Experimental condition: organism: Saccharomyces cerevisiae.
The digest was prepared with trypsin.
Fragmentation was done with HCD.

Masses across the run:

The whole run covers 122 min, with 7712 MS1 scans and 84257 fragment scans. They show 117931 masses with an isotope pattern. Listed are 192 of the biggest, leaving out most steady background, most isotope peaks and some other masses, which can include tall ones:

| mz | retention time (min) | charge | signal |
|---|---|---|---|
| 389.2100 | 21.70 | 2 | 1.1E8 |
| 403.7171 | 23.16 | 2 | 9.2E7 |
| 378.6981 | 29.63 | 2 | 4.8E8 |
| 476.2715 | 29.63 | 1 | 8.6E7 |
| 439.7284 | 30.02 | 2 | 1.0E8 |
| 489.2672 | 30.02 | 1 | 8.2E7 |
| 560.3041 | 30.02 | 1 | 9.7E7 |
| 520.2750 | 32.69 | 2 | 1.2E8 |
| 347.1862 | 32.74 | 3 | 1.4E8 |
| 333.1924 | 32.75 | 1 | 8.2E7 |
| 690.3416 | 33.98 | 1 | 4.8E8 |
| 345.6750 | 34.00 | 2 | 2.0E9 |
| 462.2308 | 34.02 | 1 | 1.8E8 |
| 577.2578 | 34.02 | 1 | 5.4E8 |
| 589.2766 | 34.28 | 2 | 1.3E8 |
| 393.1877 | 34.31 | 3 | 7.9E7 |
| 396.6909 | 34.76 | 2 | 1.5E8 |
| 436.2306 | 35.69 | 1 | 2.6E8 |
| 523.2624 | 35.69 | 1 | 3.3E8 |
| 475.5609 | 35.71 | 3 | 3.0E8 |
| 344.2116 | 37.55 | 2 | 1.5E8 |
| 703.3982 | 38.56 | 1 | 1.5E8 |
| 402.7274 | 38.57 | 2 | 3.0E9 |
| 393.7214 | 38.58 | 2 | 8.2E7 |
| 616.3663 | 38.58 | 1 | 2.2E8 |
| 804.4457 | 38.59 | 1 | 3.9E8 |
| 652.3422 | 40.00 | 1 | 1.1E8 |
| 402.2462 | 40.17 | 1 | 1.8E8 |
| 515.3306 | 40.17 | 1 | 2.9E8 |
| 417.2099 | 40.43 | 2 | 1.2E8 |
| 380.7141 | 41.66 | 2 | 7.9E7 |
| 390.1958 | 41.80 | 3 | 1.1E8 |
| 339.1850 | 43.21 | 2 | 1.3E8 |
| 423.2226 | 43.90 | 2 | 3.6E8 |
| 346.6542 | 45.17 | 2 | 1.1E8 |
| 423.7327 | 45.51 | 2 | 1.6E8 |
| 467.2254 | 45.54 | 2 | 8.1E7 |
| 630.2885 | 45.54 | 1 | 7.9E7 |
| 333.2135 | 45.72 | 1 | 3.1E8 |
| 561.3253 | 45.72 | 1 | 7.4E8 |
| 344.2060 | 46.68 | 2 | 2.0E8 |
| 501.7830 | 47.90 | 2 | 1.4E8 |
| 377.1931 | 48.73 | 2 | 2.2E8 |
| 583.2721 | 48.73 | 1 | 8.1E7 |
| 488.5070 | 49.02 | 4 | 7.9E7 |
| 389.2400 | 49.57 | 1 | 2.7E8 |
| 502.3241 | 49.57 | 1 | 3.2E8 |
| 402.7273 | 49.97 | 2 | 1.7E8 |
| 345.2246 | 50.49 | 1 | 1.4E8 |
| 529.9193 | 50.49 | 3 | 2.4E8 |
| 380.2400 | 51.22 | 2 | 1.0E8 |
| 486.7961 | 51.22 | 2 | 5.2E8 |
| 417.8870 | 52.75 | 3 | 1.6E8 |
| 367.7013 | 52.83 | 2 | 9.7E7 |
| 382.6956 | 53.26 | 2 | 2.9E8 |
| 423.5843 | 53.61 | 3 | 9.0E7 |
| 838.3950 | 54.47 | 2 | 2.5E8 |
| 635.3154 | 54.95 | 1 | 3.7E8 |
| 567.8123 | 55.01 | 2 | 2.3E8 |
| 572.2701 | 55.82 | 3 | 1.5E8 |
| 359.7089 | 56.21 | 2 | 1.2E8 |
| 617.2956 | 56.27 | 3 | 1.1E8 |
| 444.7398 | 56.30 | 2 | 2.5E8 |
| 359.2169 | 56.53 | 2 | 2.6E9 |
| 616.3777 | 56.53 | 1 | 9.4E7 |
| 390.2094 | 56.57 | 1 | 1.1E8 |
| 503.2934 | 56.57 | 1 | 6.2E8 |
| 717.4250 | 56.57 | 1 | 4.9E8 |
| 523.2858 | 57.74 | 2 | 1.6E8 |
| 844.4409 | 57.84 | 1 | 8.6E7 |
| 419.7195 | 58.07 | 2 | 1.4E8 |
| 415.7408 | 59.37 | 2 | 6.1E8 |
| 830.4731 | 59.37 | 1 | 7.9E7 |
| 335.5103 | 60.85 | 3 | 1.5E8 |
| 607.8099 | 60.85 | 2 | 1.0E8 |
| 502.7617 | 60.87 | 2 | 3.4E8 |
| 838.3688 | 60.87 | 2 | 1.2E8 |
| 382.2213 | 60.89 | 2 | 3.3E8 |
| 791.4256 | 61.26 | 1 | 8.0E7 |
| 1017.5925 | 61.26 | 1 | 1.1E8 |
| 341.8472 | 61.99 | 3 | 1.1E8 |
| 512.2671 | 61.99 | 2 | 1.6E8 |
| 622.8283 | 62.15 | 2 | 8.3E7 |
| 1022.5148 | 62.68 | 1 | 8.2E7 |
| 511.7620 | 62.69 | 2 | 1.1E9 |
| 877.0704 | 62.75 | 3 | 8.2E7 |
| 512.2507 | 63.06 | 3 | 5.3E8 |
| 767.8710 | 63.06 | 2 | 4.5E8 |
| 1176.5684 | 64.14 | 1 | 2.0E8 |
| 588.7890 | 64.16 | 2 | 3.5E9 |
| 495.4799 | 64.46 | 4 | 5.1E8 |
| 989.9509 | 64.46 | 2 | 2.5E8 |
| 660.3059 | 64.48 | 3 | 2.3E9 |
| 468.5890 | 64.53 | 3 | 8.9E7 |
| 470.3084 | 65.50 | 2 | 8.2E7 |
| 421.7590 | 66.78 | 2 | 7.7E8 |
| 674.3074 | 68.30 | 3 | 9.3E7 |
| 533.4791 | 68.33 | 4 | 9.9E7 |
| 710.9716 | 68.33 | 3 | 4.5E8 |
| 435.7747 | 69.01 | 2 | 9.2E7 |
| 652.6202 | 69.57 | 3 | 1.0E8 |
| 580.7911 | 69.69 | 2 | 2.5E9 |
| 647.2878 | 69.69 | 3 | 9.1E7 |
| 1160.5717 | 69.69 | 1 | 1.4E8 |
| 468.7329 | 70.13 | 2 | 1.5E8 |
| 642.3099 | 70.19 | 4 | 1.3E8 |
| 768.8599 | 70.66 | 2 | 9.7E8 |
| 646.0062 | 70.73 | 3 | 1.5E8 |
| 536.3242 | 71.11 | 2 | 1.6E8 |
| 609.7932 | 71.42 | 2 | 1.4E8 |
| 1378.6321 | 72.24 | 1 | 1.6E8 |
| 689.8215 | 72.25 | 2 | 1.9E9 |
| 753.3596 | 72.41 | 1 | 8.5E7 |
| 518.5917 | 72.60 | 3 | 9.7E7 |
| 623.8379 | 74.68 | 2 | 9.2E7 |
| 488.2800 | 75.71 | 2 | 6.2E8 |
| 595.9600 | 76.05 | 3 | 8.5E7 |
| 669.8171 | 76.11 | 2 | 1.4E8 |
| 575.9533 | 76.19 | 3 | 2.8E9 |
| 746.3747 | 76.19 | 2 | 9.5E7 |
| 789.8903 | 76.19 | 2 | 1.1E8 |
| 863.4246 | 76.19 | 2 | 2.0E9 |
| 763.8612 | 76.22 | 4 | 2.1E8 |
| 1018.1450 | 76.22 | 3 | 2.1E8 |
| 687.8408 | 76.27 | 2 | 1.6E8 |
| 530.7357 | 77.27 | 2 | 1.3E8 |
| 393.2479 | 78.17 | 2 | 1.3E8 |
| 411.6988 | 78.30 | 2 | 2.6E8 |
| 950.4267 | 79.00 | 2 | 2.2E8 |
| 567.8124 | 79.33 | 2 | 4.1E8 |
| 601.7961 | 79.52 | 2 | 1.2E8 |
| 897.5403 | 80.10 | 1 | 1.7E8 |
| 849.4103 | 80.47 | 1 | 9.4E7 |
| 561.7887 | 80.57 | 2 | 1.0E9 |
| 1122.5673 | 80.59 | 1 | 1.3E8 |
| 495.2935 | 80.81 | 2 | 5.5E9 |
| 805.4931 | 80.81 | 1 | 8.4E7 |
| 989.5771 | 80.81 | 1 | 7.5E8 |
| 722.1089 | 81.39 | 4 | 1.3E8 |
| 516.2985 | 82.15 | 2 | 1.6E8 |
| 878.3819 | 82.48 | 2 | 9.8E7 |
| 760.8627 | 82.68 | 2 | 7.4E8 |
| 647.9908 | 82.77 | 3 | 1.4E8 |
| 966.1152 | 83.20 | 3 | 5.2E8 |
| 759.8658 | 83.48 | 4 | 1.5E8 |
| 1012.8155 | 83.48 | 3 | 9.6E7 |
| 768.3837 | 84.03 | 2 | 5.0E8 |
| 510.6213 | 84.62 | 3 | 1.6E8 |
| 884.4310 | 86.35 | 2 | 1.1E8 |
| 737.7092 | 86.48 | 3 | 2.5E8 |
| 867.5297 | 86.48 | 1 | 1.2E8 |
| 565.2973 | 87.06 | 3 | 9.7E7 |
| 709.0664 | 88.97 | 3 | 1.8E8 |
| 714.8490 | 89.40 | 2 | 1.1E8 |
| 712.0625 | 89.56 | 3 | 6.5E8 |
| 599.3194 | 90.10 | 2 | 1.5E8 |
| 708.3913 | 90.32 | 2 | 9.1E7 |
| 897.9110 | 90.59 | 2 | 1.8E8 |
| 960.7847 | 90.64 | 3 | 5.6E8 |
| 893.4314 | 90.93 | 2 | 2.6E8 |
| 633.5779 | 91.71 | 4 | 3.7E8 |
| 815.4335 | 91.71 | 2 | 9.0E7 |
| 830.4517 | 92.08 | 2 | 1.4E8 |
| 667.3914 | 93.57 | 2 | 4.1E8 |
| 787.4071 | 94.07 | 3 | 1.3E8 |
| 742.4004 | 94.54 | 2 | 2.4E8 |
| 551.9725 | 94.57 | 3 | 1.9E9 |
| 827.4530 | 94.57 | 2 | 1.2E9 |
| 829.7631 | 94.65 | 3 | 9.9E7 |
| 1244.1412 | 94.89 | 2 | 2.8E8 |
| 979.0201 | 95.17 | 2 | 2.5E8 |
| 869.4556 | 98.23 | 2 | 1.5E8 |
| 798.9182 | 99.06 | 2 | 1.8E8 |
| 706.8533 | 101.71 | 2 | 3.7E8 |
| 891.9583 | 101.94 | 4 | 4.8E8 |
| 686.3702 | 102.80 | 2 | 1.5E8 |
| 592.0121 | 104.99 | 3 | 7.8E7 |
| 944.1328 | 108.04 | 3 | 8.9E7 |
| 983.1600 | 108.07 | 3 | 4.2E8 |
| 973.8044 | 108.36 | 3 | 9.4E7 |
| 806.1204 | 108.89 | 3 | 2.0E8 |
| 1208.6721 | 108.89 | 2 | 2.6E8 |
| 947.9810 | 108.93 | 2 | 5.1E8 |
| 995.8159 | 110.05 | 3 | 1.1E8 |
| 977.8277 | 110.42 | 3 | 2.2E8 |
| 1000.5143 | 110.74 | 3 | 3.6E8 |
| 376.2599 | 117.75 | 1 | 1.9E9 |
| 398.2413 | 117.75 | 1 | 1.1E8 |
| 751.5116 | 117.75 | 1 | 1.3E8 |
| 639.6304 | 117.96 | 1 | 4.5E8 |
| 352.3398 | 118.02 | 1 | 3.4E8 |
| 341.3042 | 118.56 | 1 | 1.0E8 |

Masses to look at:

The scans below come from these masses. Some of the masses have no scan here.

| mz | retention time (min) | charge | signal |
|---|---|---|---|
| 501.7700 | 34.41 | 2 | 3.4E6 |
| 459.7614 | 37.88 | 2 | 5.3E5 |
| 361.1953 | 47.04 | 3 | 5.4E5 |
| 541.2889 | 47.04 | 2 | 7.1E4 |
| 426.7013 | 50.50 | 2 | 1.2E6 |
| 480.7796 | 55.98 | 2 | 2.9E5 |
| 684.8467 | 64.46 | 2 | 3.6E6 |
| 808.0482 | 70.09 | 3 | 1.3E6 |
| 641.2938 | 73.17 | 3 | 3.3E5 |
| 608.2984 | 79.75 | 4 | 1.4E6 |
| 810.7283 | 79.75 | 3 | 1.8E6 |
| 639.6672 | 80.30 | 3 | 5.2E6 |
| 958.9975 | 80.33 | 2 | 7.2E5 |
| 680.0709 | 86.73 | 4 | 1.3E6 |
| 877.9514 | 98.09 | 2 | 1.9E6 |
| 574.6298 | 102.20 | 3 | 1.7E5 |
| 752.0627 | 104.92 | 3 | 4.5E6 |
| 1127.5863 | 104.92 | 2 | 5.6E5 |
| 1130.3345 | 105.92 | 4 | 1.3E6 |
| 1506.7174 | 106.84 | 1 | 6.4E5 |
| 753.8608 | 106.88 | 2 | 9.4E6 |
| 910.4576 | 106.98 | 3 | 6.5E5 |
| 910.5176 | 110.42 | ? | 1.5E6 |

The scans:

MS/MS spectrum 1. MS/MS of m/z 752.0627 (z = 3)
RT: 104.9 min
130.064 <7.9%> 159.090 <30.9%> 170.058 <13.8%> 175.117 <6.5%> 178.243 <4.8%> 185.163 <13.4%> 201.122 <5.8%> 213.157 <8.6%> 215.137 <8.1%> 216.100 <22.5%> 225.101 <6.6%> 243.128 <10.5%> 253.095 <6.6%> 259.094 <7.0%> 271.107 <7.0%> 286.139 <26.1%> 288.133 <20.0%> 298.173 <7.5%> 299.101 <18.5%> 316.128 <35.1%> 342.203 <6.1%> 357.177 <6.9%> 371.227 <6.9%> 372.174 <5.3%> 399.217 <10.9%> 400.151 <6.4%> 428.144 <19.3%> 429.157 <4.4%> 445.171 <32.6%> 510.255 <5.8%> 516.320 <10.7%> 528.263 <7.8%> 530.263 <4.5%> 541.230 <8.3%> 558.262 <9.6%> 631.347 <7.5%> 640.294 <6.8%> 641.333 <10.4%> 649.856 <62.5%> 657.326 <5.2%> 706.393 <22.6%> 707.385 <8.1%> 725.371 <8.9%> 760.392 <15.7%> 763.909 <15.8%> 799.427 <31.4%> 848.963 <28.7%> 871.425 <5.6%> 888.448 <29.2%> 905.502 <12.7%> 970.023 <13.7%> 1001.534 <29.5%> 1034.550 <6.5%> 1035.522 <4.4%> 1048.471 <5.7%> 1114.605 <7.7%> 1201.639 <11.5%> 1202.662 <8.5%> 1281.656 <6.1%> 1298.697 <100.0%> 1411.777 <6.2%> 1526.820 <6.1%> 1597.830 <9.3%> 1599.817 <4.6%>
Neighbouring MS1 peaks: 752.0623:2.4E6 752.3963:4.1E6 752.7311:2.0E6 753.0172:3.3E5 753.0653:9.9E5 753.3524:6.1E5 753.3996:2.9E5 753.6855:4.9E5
Candidates, best first:
* WEEIVADLPSLLQEDNKVR, probability 99%
Assignments: 175.117 = y1 | 516.320 = y4 | 631.347 = y5 | 760.392 = y6 | 888.448 = y7 | 1001.534 = y8 | 1114.605 = y9 | 1201.639 = y10 | 1298.697 = y11 | 649.856 = y11++ | 1411.777 = y12 | 706.393 = y12++ | 1526.820 = y13 | 763.909 = y13++ | 1597.830 = y14 | 799.427 = y14++ | 848.963 = y15++ | 905.502 = y16++ | 970.023 = y17++ | 1034.550 = y18++ | 316.128 = b2 | 445.171 = b3 | 558.262 = b4 | 657.326 = b5 | 871.425 = y7-NH3 | 1281.656 = y11-NH3 | 641.333 = y11-NH3++ | 1035.522 = b9-H2O | 288.133 = a2 | 185.163 = internal-IV-CO | 201.122 = internal-SL | 213.157 = internal-IV | 286.139 = internal-VAD | 298.173 = internal-LPS | 342.203 = internal-EIV | 372.174 = internal-EEI | 159.090 = immonium W

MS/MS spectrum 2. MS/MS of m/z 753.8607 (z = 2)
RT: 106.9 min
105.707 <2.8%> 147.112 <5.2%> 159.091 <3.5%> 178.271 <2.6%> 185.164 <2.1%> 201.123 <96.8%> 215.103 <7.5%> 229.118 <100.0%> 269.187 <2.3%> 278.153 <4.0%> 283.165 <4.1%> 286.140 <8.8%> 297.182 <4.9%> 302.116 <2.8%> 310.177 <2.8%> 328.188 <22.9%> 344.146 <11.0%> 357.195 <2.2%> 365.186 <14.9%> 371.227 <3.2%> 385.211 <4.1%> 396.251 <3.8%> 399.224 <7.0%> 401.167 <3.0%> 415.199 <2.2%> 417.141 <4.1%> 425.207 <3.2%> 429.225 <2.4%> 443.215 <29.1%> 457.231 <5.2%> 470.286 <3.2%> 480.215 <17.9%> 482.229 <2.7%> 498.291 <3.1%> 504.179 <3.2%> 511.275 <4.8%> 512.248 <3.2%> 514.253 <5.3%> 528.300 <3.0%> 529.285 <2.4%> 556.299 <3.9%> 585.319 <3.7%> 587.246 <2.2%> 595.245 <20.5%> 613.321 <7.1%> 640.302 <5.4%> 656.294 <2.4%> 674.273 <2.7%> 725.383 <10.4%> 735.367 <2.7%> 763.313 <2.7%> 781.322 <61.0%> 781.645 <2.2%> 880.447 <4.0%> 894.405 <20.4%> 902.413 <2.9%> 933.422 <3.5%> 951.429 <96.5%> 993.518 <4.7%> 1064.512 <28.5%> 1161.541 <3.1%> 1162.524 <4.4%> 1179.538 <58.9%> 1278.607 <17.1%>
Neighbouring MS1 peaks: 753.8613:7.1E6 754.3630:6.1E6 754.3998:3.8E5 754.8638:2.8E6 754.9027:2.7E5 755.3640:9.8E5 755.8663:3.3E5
Candidates, best first:
* DLVDLGIWDDSMK, probability 99%
Assignments: 147.112 = y1 | 278.153 = y2 | 365.186 = y3 | 480.215 = y4 | 595.245 = y5 | 781.322 = y6 | 894.405 = y7 | 951.429 = y8 | 1064.512 = y9 | 1179.538 = y10 | 1278.607 = y11 | 229.118 = b2 | 328.188 = b3 | 443.215 = b4 | 556.299 = b5 | 613.321 = b6 | 763.313 = y6-H2O | 933.422 = y8-H2O | 310.177 = b3-H2O | 425.207 = b4-H2O | 201.123 = a2 | 215.103 = internal-VD | 286.140 = internal-DLG | 302.116 = internal-WD | 357.195 = internal-GIW | 385.211 = internal-VDLG | 399.224 = internal-DLGI | 415.199 = internal-IWD | 417.141 = internal-WDD | 159.091 = immonium W

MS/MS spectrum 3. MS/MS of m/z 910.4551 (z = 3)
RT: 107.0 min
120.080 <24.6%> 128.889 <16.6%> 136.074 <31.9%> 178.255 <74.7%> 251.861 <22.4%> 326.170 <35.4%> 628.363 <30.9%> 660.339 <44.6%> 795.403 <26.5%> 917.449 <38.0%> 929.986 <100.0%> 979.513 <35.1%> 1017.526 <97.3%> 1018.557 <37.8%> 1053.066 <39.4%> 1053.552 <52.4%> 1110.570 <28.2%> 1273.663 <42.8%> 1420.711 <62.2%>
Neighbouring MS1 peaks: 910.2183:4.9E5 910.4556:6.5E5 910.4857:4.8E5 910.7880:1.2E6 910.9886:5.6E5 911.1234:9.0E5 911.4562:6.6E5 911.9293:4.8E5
Candidates, best first:
* SAGYM[+15.9949]VFVPDILFGDAISSDKPIDR, probability 60%
Assignments: 1273.663 = y12 | 1420.711 = y13 | 929.986 = y17++ | 979.513 = y18++ | 1053.066 = y19++ | 326.170 = internal-PDI | 120.080 = immonium F | 136.074 = immonium Y

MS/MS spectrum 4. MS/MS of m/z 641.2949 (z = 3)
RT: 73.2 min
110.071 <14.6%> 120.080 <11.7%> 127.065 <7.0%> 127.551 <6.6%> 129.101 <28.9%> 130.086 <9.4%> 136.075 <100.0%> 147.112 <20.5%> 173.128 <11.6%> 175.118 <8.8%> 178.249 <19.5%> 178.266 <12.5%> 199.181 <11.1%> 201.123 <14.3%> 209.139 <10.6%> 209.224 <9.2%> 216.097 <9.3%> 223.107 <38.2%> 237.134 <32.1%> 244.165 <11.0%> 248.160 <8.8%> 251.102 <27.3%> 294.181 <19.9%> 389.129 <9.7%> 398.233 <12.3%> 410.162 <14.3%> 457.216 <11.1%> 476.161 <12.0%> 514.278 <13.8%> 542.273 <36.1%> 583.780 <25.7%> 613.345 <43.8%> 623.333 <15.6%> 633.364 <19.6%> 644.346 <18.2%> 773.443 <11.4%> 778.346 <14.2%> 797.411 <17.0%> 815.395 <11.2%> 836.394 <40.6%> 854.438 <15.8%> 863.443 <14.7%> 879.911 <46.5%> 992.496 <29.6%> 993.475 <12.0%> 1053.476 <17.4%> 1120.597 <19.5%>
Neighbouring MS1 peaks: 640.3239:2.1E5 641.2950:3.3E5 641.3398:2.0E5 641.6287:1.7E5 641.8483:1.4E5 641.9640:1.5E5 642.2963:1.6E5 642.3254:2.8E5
Candidates, best first:
* YSSDADYKETEPIEFK, probability 99%
Assignments: 147.112 = y1 | 294.181 = y2 | 633.364 = y5 | 863.443 = y7 | 992.496 = y8 | 1120.597 = y9 | 836.394 = y14++ | 879.911 = y15++ | 251.102 = b2 | 129.101 = y1-H2O | 130.086 = y1-NH3 | 223.107 = a2 | 389.129 = internal-SDAD | 120.080 = immonium F | 136.075 = immonium Y

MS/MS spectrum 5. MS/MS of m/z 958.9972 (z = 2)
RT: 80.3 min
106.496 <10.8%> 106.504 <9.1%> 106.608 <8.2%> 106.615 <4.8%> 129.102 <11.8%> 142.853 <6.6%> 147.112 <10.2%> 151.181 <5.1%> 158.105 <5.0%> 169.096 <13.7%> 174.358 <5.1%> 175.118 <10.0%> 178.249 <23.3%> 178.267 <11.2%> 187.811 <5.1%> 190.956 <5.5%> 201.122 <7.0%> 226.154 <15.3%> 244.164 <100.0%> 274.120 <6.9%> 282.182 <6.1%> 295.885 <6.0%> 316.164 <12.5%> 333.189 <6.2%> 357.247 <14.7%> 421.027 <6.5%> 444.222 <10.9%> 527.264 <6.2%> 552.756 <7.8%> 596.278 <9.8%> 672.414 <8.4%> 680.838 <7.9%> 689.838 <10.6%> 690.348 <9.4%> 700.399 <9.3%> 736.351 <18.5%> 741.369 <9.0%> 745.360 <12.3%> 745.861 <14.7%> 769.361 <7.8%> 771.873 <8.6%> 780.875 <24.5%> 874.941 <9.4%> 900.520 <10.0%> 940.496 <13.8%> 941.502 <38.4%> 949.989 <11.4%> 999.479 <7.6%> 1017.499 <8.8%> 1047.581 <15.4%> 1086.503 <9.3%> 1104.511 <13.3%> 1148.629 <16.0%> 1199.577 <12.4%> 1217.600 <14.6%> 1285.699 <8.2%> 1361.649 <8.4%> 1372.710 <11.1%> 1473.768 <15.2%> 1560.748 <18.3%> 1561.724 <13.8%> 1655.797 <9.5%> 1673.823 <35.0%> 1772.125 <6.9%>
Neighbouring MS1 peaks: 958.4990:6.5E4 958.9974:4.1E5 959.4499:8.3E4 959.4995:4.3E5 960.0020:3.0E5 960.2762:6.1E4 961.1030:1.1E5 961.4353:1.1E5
Candidates, best first:
* PAFQTSHTFSIGSQALPK, probability 99%
Assignments: 147.112 = y1 | 244.164 = y2 | 357.247 = y3 | 700.399 = y7 | 900.520 = y9 | 1047.581 = y10 | 1148.629 = y11 | 1285.699 = y12 | 1372.710 = y13 | 1473.768 = y14 | 874.941 = y16++ | 169.096 = b2 | 316.164 = b3 | 444.222 = b4 | 769.361 = b7 | 1104.511 = b10 | 552.756 = b10++ | 1217.600 = b11 | 1361.649 = b13 | 745.360 = b14++ | 1560.748 = b15 | 780.875 = b15++ | 1673.823 = b16 | 129.102 = y1-H2O | 226.154 = y2-H2O | 527.264 = b5-H2O | 999.479 = b9-H2O | 1086.503 = b10-H2O | 1199.577 = b11-H2O | 736.351 = b14-H2O++ | 771.873 = b15-H2O++ | 1655.797 = b16-H2O | 741.369 = a7 | 949.989 = precursor-H2O++ | 201.122 = internal-SI | 282.182 = internal-ALP | 745.861 = b14++ M+1

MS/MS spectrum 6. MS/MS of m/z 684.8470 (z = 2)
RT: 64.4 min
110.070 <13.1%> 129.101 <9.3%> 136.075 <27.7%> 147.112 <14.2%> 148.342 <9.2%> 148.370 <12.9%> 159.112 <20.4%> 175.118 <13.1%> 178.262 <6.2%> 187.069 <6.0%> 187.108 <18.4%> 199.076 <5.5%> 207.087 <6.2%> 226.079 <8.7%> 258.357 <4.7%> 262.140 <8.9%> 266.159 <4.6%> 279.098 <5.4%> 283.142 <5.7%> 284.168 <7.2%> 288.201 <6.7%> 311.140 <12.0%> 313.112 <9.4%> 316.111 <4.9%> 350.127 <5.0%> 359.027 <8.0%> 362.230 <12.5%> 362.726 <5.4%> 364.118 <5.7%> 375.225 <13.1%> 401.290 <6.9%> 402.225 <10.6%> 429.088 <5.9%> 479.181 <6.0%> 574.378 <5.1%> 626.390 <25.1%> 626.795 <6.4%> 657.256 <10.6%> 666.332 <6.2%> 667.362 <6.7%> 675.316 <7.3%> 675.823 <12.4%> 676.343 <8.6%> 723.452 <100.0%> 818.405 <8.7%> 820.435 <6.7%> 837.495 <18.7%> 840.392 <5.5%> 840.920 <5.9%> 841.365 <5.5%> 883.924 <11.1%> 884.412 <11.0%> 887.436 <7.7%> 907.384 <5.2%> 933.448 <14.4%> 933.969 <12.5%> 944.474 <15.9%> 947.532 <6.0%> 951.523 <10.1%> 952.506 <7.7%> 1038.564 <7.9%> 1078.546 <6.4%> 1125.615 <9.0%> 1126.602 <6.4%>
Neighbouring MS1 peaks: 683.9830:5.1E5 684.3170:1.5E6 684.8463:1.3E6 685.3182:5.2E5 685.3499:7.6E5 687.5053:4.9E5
Candidates, best first:
* ENSSNNPPQLIR, probability 99%
Assignments: 175.118 = y1 | 288.201 = y2 | 401.290 = y3 | 626.390 = y5 | 723.452 = y6 | 362.230 = y6++ | 837.495 = y7 | 951.523 = y8 | 1038.564 = y9 | 1125.615 = y10 | 226.079 = b2-H2O | 313.112 = b3-H2O | 676.343 = precursor-NH3++

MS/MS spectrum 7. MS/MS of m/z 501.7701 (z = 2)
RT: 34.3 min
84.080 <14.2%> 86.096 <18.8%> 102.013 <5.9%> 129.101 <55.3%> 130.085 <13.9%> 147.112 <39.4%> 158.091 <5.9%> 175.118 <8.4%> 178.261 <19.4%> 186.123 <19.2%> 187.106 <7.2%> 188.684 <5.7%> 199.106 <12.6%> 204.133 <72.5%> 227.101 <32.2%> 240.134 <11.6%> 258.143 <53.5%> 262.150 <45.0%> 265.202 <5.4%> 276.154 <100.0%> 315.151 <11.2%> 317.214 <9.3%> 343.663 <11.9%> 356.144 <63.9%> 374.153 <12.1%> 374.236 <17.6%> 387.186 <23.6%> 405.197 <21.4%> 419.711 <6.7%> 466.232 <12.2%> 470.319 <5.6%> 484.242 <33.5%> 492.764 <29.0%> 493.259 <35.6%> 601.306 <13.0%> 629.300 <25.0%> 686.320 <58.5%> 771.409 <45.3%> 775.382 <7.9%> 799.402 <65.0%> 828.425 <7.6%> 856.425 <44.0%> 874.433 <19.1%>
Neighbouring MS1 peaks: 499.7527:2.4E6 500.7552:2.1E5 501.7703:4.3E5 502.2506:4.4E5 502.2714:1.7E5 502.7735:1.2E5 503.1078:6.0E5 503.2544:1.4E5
Candidates, best first:
* RASANEGLGK, probability 99%
Assignments: 147.112 = y1 | 204.133 = y2 | 317.214 = y3 | 374.236 = y4 | 775.382 = y8 | 629.300 = b6 | 315.151 = b6++ | 686.320 = b7 | 343.663 = b7++ | 799.402 = b8 | 856.425 = b9 | 129.101 = y1-H2O | 130.085 = y1-NH3 | 186.123 = y2-H2O | 187.106 = y2-NH3 | 828.425 = y9-H2O | 419.711 = b9-H2O++ | 601.306 = a6 | 771.409 = a8 | 492.764 = precursor-H2O++ | 493.259 = precursor-NH3++ | 84.080 = immonium K-NH3 | 86.096 = immonium L/I

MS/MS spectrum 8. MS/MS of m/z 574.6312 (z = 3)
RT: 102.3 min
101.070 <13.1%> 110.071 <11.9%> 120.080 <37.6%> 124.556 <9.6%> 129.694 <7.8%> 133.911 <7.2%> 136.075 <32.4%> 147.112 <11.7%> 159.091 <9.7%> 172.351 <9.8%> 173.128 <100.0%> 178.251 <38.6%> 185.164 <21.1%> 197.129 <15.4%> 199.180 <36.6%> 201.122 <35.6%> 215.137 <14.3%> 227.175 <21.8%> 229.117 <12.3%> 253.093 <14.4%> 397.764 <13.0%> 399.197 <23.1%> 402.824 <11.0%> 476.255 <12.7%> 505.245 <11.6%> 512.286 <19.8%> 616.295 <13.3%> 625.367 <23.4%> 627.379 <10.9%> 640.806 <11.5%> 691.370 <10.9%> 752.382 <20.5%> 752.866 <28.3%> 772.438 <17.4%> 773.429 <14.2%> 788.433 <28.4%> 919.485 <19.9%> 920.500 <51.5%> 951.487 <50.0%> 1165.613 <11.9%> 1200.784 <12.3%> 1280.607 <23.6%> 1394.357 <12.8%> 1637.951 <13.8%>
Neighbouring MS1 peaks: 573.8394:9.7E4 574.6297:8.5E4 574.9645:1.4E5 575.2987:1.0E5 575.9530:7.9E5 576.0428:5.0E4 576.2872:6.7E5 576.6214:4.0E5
Candidates, best first:
* SLQIDDVYYLLHDK, probability 99%
Assignments: 147.112 = y1 | 399.197 = y3 | 512.286 = y4 | 625.367 = y5 | 788.433 = y6 | 951.487 = y7 | 476.255 = y7++ | 1280.607 = y10 | 640.806 = y10++ | 201.122 = b2 | 752.382 = y12-H2O++ | 752.866 = y12-NH3++ | 173.128 = a2 | 199.180 = internal-LL-CO | 227.175 = internal-LL | 229.117 = internal-ID | 253.093 = internal-HD | 101.070 = immonium Q | 110.071 = immonium H | 136.075 = immonium Y

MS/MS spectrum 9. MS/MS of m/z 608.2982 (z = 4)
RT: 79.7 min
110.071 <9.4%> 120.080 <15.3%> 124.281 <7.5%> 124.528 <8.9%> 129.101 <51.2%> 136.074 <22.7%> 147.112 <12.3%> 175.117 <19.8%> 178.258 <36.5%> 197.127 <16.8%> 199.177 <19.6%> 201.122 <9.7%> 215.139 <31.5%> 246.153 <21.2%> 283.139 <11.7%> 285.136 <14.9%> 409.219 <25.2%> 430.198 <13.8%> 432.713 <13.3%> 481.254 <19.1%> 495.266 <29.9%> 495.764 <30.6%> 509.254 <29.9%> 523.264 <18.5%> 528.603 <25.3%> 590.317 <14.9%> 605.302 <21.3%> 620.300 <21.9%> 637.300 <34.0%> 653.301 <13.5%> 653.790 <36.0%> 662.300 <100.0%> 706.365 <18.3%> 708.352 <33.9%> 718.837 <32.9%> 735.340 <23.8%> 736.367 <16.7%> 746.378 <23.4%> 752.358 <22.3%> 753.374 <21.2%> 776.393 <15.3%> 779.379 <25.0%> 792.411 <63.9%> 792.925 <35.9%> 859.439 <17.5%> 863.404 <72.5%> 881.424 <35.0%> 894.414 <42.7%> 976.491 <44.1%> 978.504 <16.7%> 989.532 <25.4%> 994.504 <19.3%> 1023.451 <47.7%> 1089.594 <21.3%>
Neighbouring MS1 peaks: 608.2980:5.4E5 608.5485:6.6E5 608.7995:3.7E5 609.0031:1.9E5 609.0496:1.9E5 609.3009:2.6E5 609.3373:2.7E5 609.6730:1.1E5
Candidates, best first:
* ELFHPEQLIN[+0.9840]GKEDAANNYAR, probability 90%
Assignments: 175.117 = y1 | 246.153 = y2 | 409.219 = y3 | 523.264 = y4 | 637.300 = y5 | 708.352 = y6 | 779.379 = y7 | 894.414 = y8 | 1023.451 = y9 | 662.300 = y12++ | 718.837 = y13++ | 881.424 = b7 | 994.504 = b8 | 653.301 = y12-H2O++ | 653.790 = y12-NH3++ | 509.254 = b4-H2O | 735.340 = b6-H2O | 863.404 = b7-H2O | 976.491 = b8-H2O | 1089.594 = b9-H2O | 215.139 = a2 | 285.136 = internal-FH | 110.071 = immonium H | 120.080 = immonium F | 136.074 = immonium Y

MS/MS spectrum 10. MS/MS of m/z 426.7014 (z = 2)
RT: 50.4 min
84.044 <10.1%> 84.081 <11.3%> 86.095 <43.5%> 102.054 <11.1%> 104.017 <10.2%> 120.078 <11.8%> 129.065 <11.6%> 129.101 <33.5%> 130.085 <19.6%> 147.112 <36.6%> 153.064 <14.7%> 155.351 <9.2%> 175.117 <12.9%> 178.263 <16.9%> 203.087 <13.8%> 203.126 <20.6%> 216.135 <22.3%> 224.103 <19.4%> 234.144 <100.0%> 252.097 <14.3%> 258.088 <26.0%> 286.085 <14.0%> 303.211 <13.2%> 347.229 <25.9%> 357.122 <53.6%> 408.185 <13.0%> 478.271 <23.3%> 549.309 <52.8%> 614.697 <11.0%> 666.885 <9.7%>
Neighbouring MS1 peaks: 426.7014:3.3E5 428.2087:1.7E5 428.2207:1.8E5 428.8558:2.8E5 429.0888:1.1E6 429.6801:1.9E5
Candidates, best first:
* EC[+71.0371]AMISK, probability 90%
Assignments: 147.112 = y1 | 234.144 = y2 | 347.229 = y3 | 478.271 = y4 | 549.309 = y5 | 129.101 = y1-H2O | 130.085 = y1-NH3 | 216.135 = y2-H2O | 286.085 = b2-H2O | 357.122 = b3-H2O | 102.054 = a1 | 203.087 = internal-AM | 84.044 = immonium E-H2O | 84.081 = immonium K-NH3 | 86.095 = immonium L/I

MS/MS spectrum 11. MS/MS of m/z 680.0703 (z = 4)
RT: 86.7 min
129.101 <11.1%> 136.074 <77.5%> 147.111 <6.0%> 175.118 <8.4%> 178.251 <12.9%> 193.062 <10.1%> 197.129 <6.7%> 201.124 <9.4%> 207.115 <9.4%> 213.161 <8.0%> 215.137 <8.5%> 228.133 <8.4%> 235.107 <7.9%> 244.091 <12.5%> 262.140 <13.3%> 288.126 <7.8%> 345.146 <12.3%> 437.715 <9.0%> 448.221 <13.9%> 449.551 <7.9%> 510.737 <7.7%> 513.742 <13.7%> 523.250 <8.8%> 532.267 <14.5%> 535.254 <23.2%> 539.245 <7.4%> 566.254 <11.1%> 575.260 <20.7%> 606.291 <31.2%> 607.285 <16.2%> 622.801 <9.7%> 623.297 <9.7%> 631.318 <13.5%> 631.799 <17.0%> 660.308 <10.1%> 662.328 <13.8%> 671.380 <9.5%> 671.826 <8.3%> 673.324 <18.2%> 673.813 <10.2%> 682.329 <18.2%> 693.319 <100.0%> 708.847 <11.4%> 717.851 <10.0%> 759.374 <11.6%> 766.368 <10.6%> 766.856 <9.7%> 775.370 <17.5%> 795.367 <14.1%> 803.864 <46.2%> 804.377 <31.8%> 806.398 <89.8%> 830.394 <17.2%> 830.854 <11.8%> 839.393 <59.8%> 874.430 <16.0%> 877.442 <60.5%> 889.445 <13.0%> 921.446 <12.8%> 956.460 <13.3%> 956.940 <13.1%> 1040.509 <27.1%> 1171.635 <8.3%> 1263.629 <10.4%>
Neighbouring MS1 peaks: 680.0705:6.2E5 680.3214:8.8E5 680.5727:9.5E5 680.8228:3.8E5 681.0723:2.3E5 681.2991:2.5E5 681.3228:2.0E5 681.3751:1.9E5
Candidates, best first:
* GHSHIVQDC[+71.0371]TLTADGAYALSASWDK, probability 90%
Assignments: 147.111 = y1 | 262.140 = y2 | 448.221 = y3 | 535.254 = y4 | 606.291 = y5 | 693.319 = y6 | 806.398 = y7 | 877.442 = y8 | 1040.509 = y9 | 532.267 = b5 | 874.430 = b8 | 437.715 = b8++ | 575.260 = b10++ | 631.799 = b11++ | 682.329 = b12++ | 717.851 = b13++ | 775.370 = b14++ | 803.864 = b15++ | 839.393 = b16++ | 129.101 = y1-H2O | 566.254 = b10-H2O++ | 622.801 = b11-H2O++ | 623.297 = b11-NH3++ | 673.324 = b12-H2O++ | 673.813 = b12-NH3++ | 708.847 = b13-H2O++ | 766.856 = b14-NH3++ | 795.367 = b15-NH3++ | 830.394 = b16-H2O++ | 201.124 = internal-LS | 207.115 = internal-AY-CO | 213.161 = internal-IV | 228.133 = internal-VQ | 235.107 = internal-AY | 136.074 = immonium Y

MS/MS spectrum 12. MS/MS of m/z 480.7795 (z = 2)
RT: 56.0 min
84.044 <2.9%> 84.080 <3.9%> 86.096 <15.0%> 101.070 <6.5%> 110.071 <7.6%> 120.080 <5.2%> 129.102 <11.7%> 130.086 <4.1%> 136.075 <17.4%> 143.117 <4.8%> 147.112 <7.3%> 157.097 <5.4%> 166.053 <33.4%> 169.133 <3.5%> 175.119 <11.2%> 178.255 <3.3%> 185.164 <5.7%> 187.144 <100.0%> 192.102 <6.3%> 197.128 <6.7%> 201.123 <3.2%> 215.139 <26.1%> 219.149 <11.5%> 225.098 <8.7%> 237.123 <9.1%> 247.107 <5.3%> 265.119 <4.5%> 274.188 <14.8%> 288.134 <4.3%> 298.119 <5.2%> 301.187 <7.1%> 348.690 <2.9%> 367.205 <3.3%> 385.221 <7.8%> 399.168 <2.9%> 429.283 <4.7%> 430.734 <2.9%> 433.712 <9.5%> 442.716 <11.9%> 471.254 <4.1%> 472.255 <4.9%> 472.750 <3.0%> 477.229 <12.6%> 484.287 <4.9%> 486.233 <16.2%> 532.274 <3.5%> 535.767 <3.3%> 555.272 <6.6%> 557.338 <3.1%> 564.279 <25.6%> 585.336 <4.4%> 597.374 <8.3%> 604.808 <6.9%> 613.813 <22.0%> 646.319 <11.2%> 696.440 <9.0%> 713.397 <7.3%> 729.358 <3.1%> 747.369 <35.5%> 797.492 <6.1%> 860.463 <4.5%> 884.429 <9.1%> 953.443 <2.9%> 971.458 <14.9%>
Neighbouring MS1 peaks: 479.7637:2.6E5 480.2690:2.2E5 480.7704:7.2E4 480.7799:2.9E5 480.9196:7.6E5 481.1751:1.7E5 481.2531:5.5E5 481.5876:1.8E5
Candidates, best first:
* YTVLVHTK, probability 99%
Assignments: 147.112 = y1 | 385.221 = y3 | 484.287 = y4 | 597.374 = y5 | 696.440 = y6 | 797.492 = y7 | 265.119 = b2 | 713.397 = b6 | 129.102 = y1-H2O | 130.086 = y1-NH3 | 367.205 = y3-H2O | 247.107 = b2-H2O | 237.123 = a2 | 84.080 = immonium K-NH3 | 86.096 = immonium L/I | 110.071 = immonium H | 136.075 = immonium Y

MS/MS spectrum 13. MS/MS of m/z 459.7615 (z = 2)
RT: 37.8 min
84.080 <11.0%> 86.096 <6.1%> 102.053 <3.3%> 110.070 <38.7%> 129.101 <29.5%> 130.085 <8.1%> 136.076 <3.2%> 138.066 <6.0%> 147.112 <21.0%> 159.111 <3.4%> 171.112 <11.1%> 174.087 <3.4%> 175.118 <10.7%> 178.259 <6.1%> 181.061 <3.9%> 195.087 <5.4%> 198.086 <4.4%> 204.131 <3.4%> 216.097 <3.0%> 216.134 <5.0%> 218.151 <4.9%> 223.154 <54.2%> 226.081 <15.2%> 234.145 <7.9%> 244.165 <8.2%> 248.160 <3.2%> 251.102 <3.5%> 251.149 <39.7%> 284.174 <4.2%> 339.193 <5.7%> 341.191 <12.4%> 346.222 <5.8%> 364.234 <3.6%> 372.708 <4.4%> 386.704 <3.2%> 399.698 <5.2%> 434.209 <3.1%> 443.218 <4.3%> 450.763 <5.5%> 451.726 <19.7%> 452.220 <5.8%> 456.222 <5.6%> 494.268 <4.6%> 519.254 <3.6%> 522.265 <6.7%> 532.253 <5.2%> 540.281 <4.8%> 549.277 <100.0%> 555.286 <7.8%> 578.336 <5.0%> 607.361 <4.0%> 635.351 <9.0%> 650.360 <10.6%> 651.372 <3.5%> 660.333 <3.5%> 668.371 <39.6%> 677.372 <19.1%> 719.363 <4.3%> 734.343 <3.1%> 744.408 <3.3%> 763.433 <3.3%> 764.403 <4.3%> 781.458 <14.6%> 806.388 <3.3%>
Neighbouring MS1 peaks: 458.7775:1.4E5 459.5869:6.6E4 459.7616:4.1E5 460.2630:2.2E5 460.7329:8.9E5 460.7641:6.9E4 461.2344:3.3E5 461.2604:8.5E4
Candidates, best first:
* HIIVDGHK, probability 99%
Assignments: 147.112 = y1 | 284.174 = y2 | 341.191 = y3 | 456.222 = y4 | 555.286 = y5 | 668.371 = y6 | 781.458 = y7 | 251.149 = b2 | 364.234 = b3 | 578.336 = b5 | 635.351 = b6 | 386.704 = b7++ | 129.101 = y1-H2O | 130.085 = y1-NH3 | 650.360 = y6-H2O | 763.433 = y7-H2O | 346.222 = b3-H2O | 223.154 = a2 | 450.763 = precursor-H2O++ | 195.087 = internal-GH | 84.080 = immonium K-NH3 | 86.096 = immonium L/I | 110.070 = immonium H

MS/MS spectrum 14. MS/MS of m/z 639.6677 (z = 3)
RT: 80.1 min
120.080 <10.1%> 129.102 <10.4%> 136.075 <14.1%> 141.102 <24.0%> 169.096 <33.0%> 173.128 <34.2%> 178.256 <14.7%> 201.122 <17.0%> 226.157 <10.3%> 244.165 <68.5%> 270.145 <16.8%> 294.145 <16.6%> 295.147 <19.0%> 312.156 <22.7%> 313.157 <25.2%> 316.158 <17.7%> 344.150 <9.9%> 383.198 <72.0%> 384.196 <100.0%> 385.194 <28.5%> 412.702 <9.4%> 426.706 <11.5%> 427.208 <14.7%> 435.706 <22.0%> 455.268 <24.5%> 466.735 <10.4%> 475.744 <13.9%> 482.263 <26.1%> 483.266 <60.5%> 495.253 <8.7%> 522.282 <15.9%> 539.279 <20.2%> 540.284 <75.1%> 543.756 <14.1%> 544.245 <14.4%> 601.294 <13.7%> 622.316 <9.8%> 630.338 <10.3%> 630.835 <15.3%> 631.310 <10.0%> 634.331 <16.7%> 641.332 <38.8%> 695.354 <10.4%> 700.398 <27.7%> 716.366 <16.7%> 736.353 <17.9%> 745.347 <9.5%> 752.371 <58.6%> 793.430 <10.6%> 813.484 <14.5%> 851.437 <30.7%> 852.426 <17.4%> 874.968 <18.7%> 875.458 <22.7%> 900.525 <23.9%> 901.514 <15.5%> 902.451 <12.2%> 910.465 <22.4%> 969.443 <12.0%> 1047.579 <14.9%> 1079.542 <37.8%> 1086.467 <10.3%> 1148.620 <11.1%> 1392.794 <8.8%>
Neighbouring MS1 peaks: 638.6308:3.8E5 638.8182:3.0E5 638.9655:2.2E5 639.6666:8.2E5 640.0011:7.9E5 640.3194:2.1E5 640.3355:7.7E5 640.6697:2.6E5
Same neutral mass as scan 5, in a different charge state and at about the same time. Shared peaks include scan 5's b2, b14++, y2, y7, y9, y10 and y11.
Candidates, best first:
* PAFQTSHTFSIGSQALPK, probability 99%
Assignments: 244.165 = y2 | 700.398 = y7 | 813.484 = y8 | 900.525 = y9 | 1047.579 = y10 | 1148.620 = y11 | 910.465 = y17++ | 169.096 = b2 | 435.706 = b8++ | 745.347 = b14++ | 129.102 = y1-H2O | 634.331 = y12-H2O++ | 426.706 = b8-H2O++ | 543.756 = b10-H2O++ | 544.245 = b10-NH3++ | 736.353 = b14-H2O++ | 141.102 = a2 | 120.080 = immonium F

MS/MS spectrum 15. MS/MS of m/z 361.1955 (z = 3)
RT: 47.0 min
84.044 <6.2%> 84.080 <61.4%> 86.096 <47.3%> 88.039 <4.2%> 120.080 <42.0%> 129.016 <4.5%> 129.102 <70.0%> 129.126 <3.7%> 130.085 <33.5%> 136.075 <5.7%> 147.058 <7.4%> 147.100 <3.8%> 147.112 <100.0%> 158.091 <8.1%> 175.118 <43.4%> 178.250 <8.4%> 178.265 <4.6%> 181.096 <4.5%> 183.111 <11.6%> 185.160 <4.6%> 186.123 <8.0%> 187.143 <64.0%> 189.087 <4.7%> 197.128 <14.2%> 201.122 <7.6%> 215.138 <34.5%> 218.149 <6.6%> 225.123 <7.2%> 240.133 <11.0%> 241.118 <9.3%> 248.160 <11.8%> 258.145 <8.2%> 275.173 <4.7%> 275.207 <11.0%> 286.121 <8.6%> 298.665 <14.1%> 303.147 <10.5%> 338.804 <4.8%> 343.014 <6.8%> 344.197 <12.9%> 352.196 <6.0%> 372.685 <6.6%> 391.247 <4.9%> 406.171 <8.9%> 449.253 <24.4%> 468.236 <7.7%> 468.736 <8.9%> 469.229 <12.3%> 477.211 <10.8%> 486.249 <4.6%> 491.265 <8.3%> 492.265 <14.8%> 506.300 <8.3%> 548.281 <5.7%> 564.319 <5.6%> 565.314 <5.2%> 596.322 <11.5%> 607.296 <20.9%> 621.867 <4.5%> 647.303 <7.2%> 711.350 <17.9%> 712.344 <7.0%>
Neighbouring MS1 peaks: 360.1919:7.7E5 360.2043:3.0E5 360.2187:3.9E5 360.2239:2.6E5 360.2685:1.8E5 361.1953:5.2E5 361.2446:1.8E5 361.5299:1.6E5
Candidates, best first:
* KEIDFC[+71.0371]KK, probability 90%
Assignments: 147.112 = y1 | 275.207 = y2 | 449.253 = y3 | 596.322 = y4 | 298.665 = y4++ | 711.350 = y5 | 258.145 = b2 | 468.236 = b7++ | 129.102 = y1-H2O | 130.085 = y1-NH3 | 240.133 = b2-H2O | 241.118 = b2-NH3 | 469.229 = b4-NH3 | 84.044 = immonium E-H2O | 84.080 = immonium K-NH3 | 86.096 = immonium L/I | 88.039 = immonium D | 120.080 = immonium F | 468.736 = b7++ M+1

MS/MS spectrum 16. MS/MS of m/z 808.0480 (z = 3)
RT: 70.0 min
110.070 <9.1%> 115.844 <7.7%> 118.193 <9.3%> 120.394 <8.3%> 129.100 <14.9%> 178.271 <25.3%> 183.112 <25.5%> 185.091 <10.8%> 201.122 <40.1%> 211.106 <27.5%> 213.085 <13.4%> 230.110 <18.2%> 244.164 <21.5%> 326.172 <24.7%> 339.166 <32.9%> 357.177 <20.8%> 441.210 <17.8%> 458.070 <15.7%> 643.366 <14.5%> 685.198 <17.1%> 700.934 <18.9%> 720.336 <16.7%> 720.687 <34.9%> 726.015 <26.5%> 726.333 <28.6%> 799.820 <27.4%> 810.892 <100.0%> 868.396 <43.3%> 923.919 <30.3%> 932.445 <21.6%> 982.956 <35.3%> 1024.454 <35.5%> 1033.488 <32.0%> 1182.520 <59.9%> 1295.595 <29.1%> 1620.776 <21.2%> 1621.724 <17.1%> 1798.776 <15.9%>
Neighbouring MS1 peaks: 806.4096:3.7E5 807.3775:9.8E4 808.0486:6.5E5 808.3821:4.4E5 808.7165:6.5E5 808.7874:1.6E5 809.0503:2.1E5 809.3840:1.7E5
Candidates, best first:
* EVQTTQDPLDISASKTEEC[+71.0371]EK, probability 90%
Assignments: 1024.454 = y8 | 1182.520 = y10 | 1295.595 = y11 | 1620.776 = y14 | 810.892 = y14++ | 868.396 = y15++ | 932.445 = y16++ | 982.956 = y17++ | 1033.488 = y18++ | 357.177 = b3 | 129.100 = y1-H2O | 923.919 = y16-NH3++ | 211.106 = b2-H2O | 339.166 = b3-H2O | 201.122 = a2 | 185.091 = internal-DP-CO | 213.085 = internal-DP | 326.172 = internal-DPL

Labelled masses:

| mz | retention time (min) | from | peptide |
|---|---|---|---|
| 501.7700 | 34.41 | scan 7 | RASANEGLGK |
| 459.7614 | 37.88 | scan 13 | HIIVDGHK |
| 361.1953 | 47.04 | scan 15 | KEIDFC[+71.0371]KK |
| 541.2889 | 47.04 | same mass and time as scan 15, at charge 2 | KEIDFC[+71.0371]KK |
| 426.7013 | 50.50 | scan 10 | EC[+71.0371]AMISK |
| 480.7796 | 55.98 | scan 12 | YTVLVHTK |
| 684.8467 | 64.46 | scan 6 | ENSSNNPPQLIR |
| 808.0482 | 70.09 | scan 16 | EVQTTQDPLDISASKTEEC[+71.0371]EK |
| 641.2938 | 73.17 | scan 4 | YSSDADYKETEPIEFK |
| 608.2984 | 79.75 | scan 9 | ELFHPEQLIN[+0.9840]GKEDAANNYAR |
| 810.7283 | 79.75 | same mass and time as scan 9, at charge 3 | ELFHPEQLIN[+0.9840]GKEDAANNYAR |
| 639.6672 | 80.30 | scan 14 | PAFQTSHTFSIGSQALPK |
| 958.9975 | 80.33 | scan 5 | PAFQTSHTFSIGSQALPK |
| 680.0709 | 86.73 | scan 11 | GHSHIVQDC[+71.0371]TLTADGAYALSASWDK |
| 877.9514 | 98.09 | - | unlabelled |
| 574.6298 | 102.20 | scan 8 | SLQIDDVYYLLHDK |
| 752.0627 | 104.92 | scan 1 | WEEIVADLPSLLQEDNKVR |
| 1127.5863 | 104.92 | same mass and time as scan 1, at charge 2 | WEEIVADLPSLLQEDNKVR |
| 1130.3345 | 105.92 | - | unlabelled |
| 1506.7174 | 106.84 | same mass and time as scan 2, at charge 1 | DLVDLGIWDDSMK |
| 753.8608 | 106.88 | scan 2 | DLVDLGIWDDSMK |
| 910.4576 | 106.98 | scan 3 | SAGYM[+15.9949]VFVPDILFGDAISSDKPIDR (uncertain) |
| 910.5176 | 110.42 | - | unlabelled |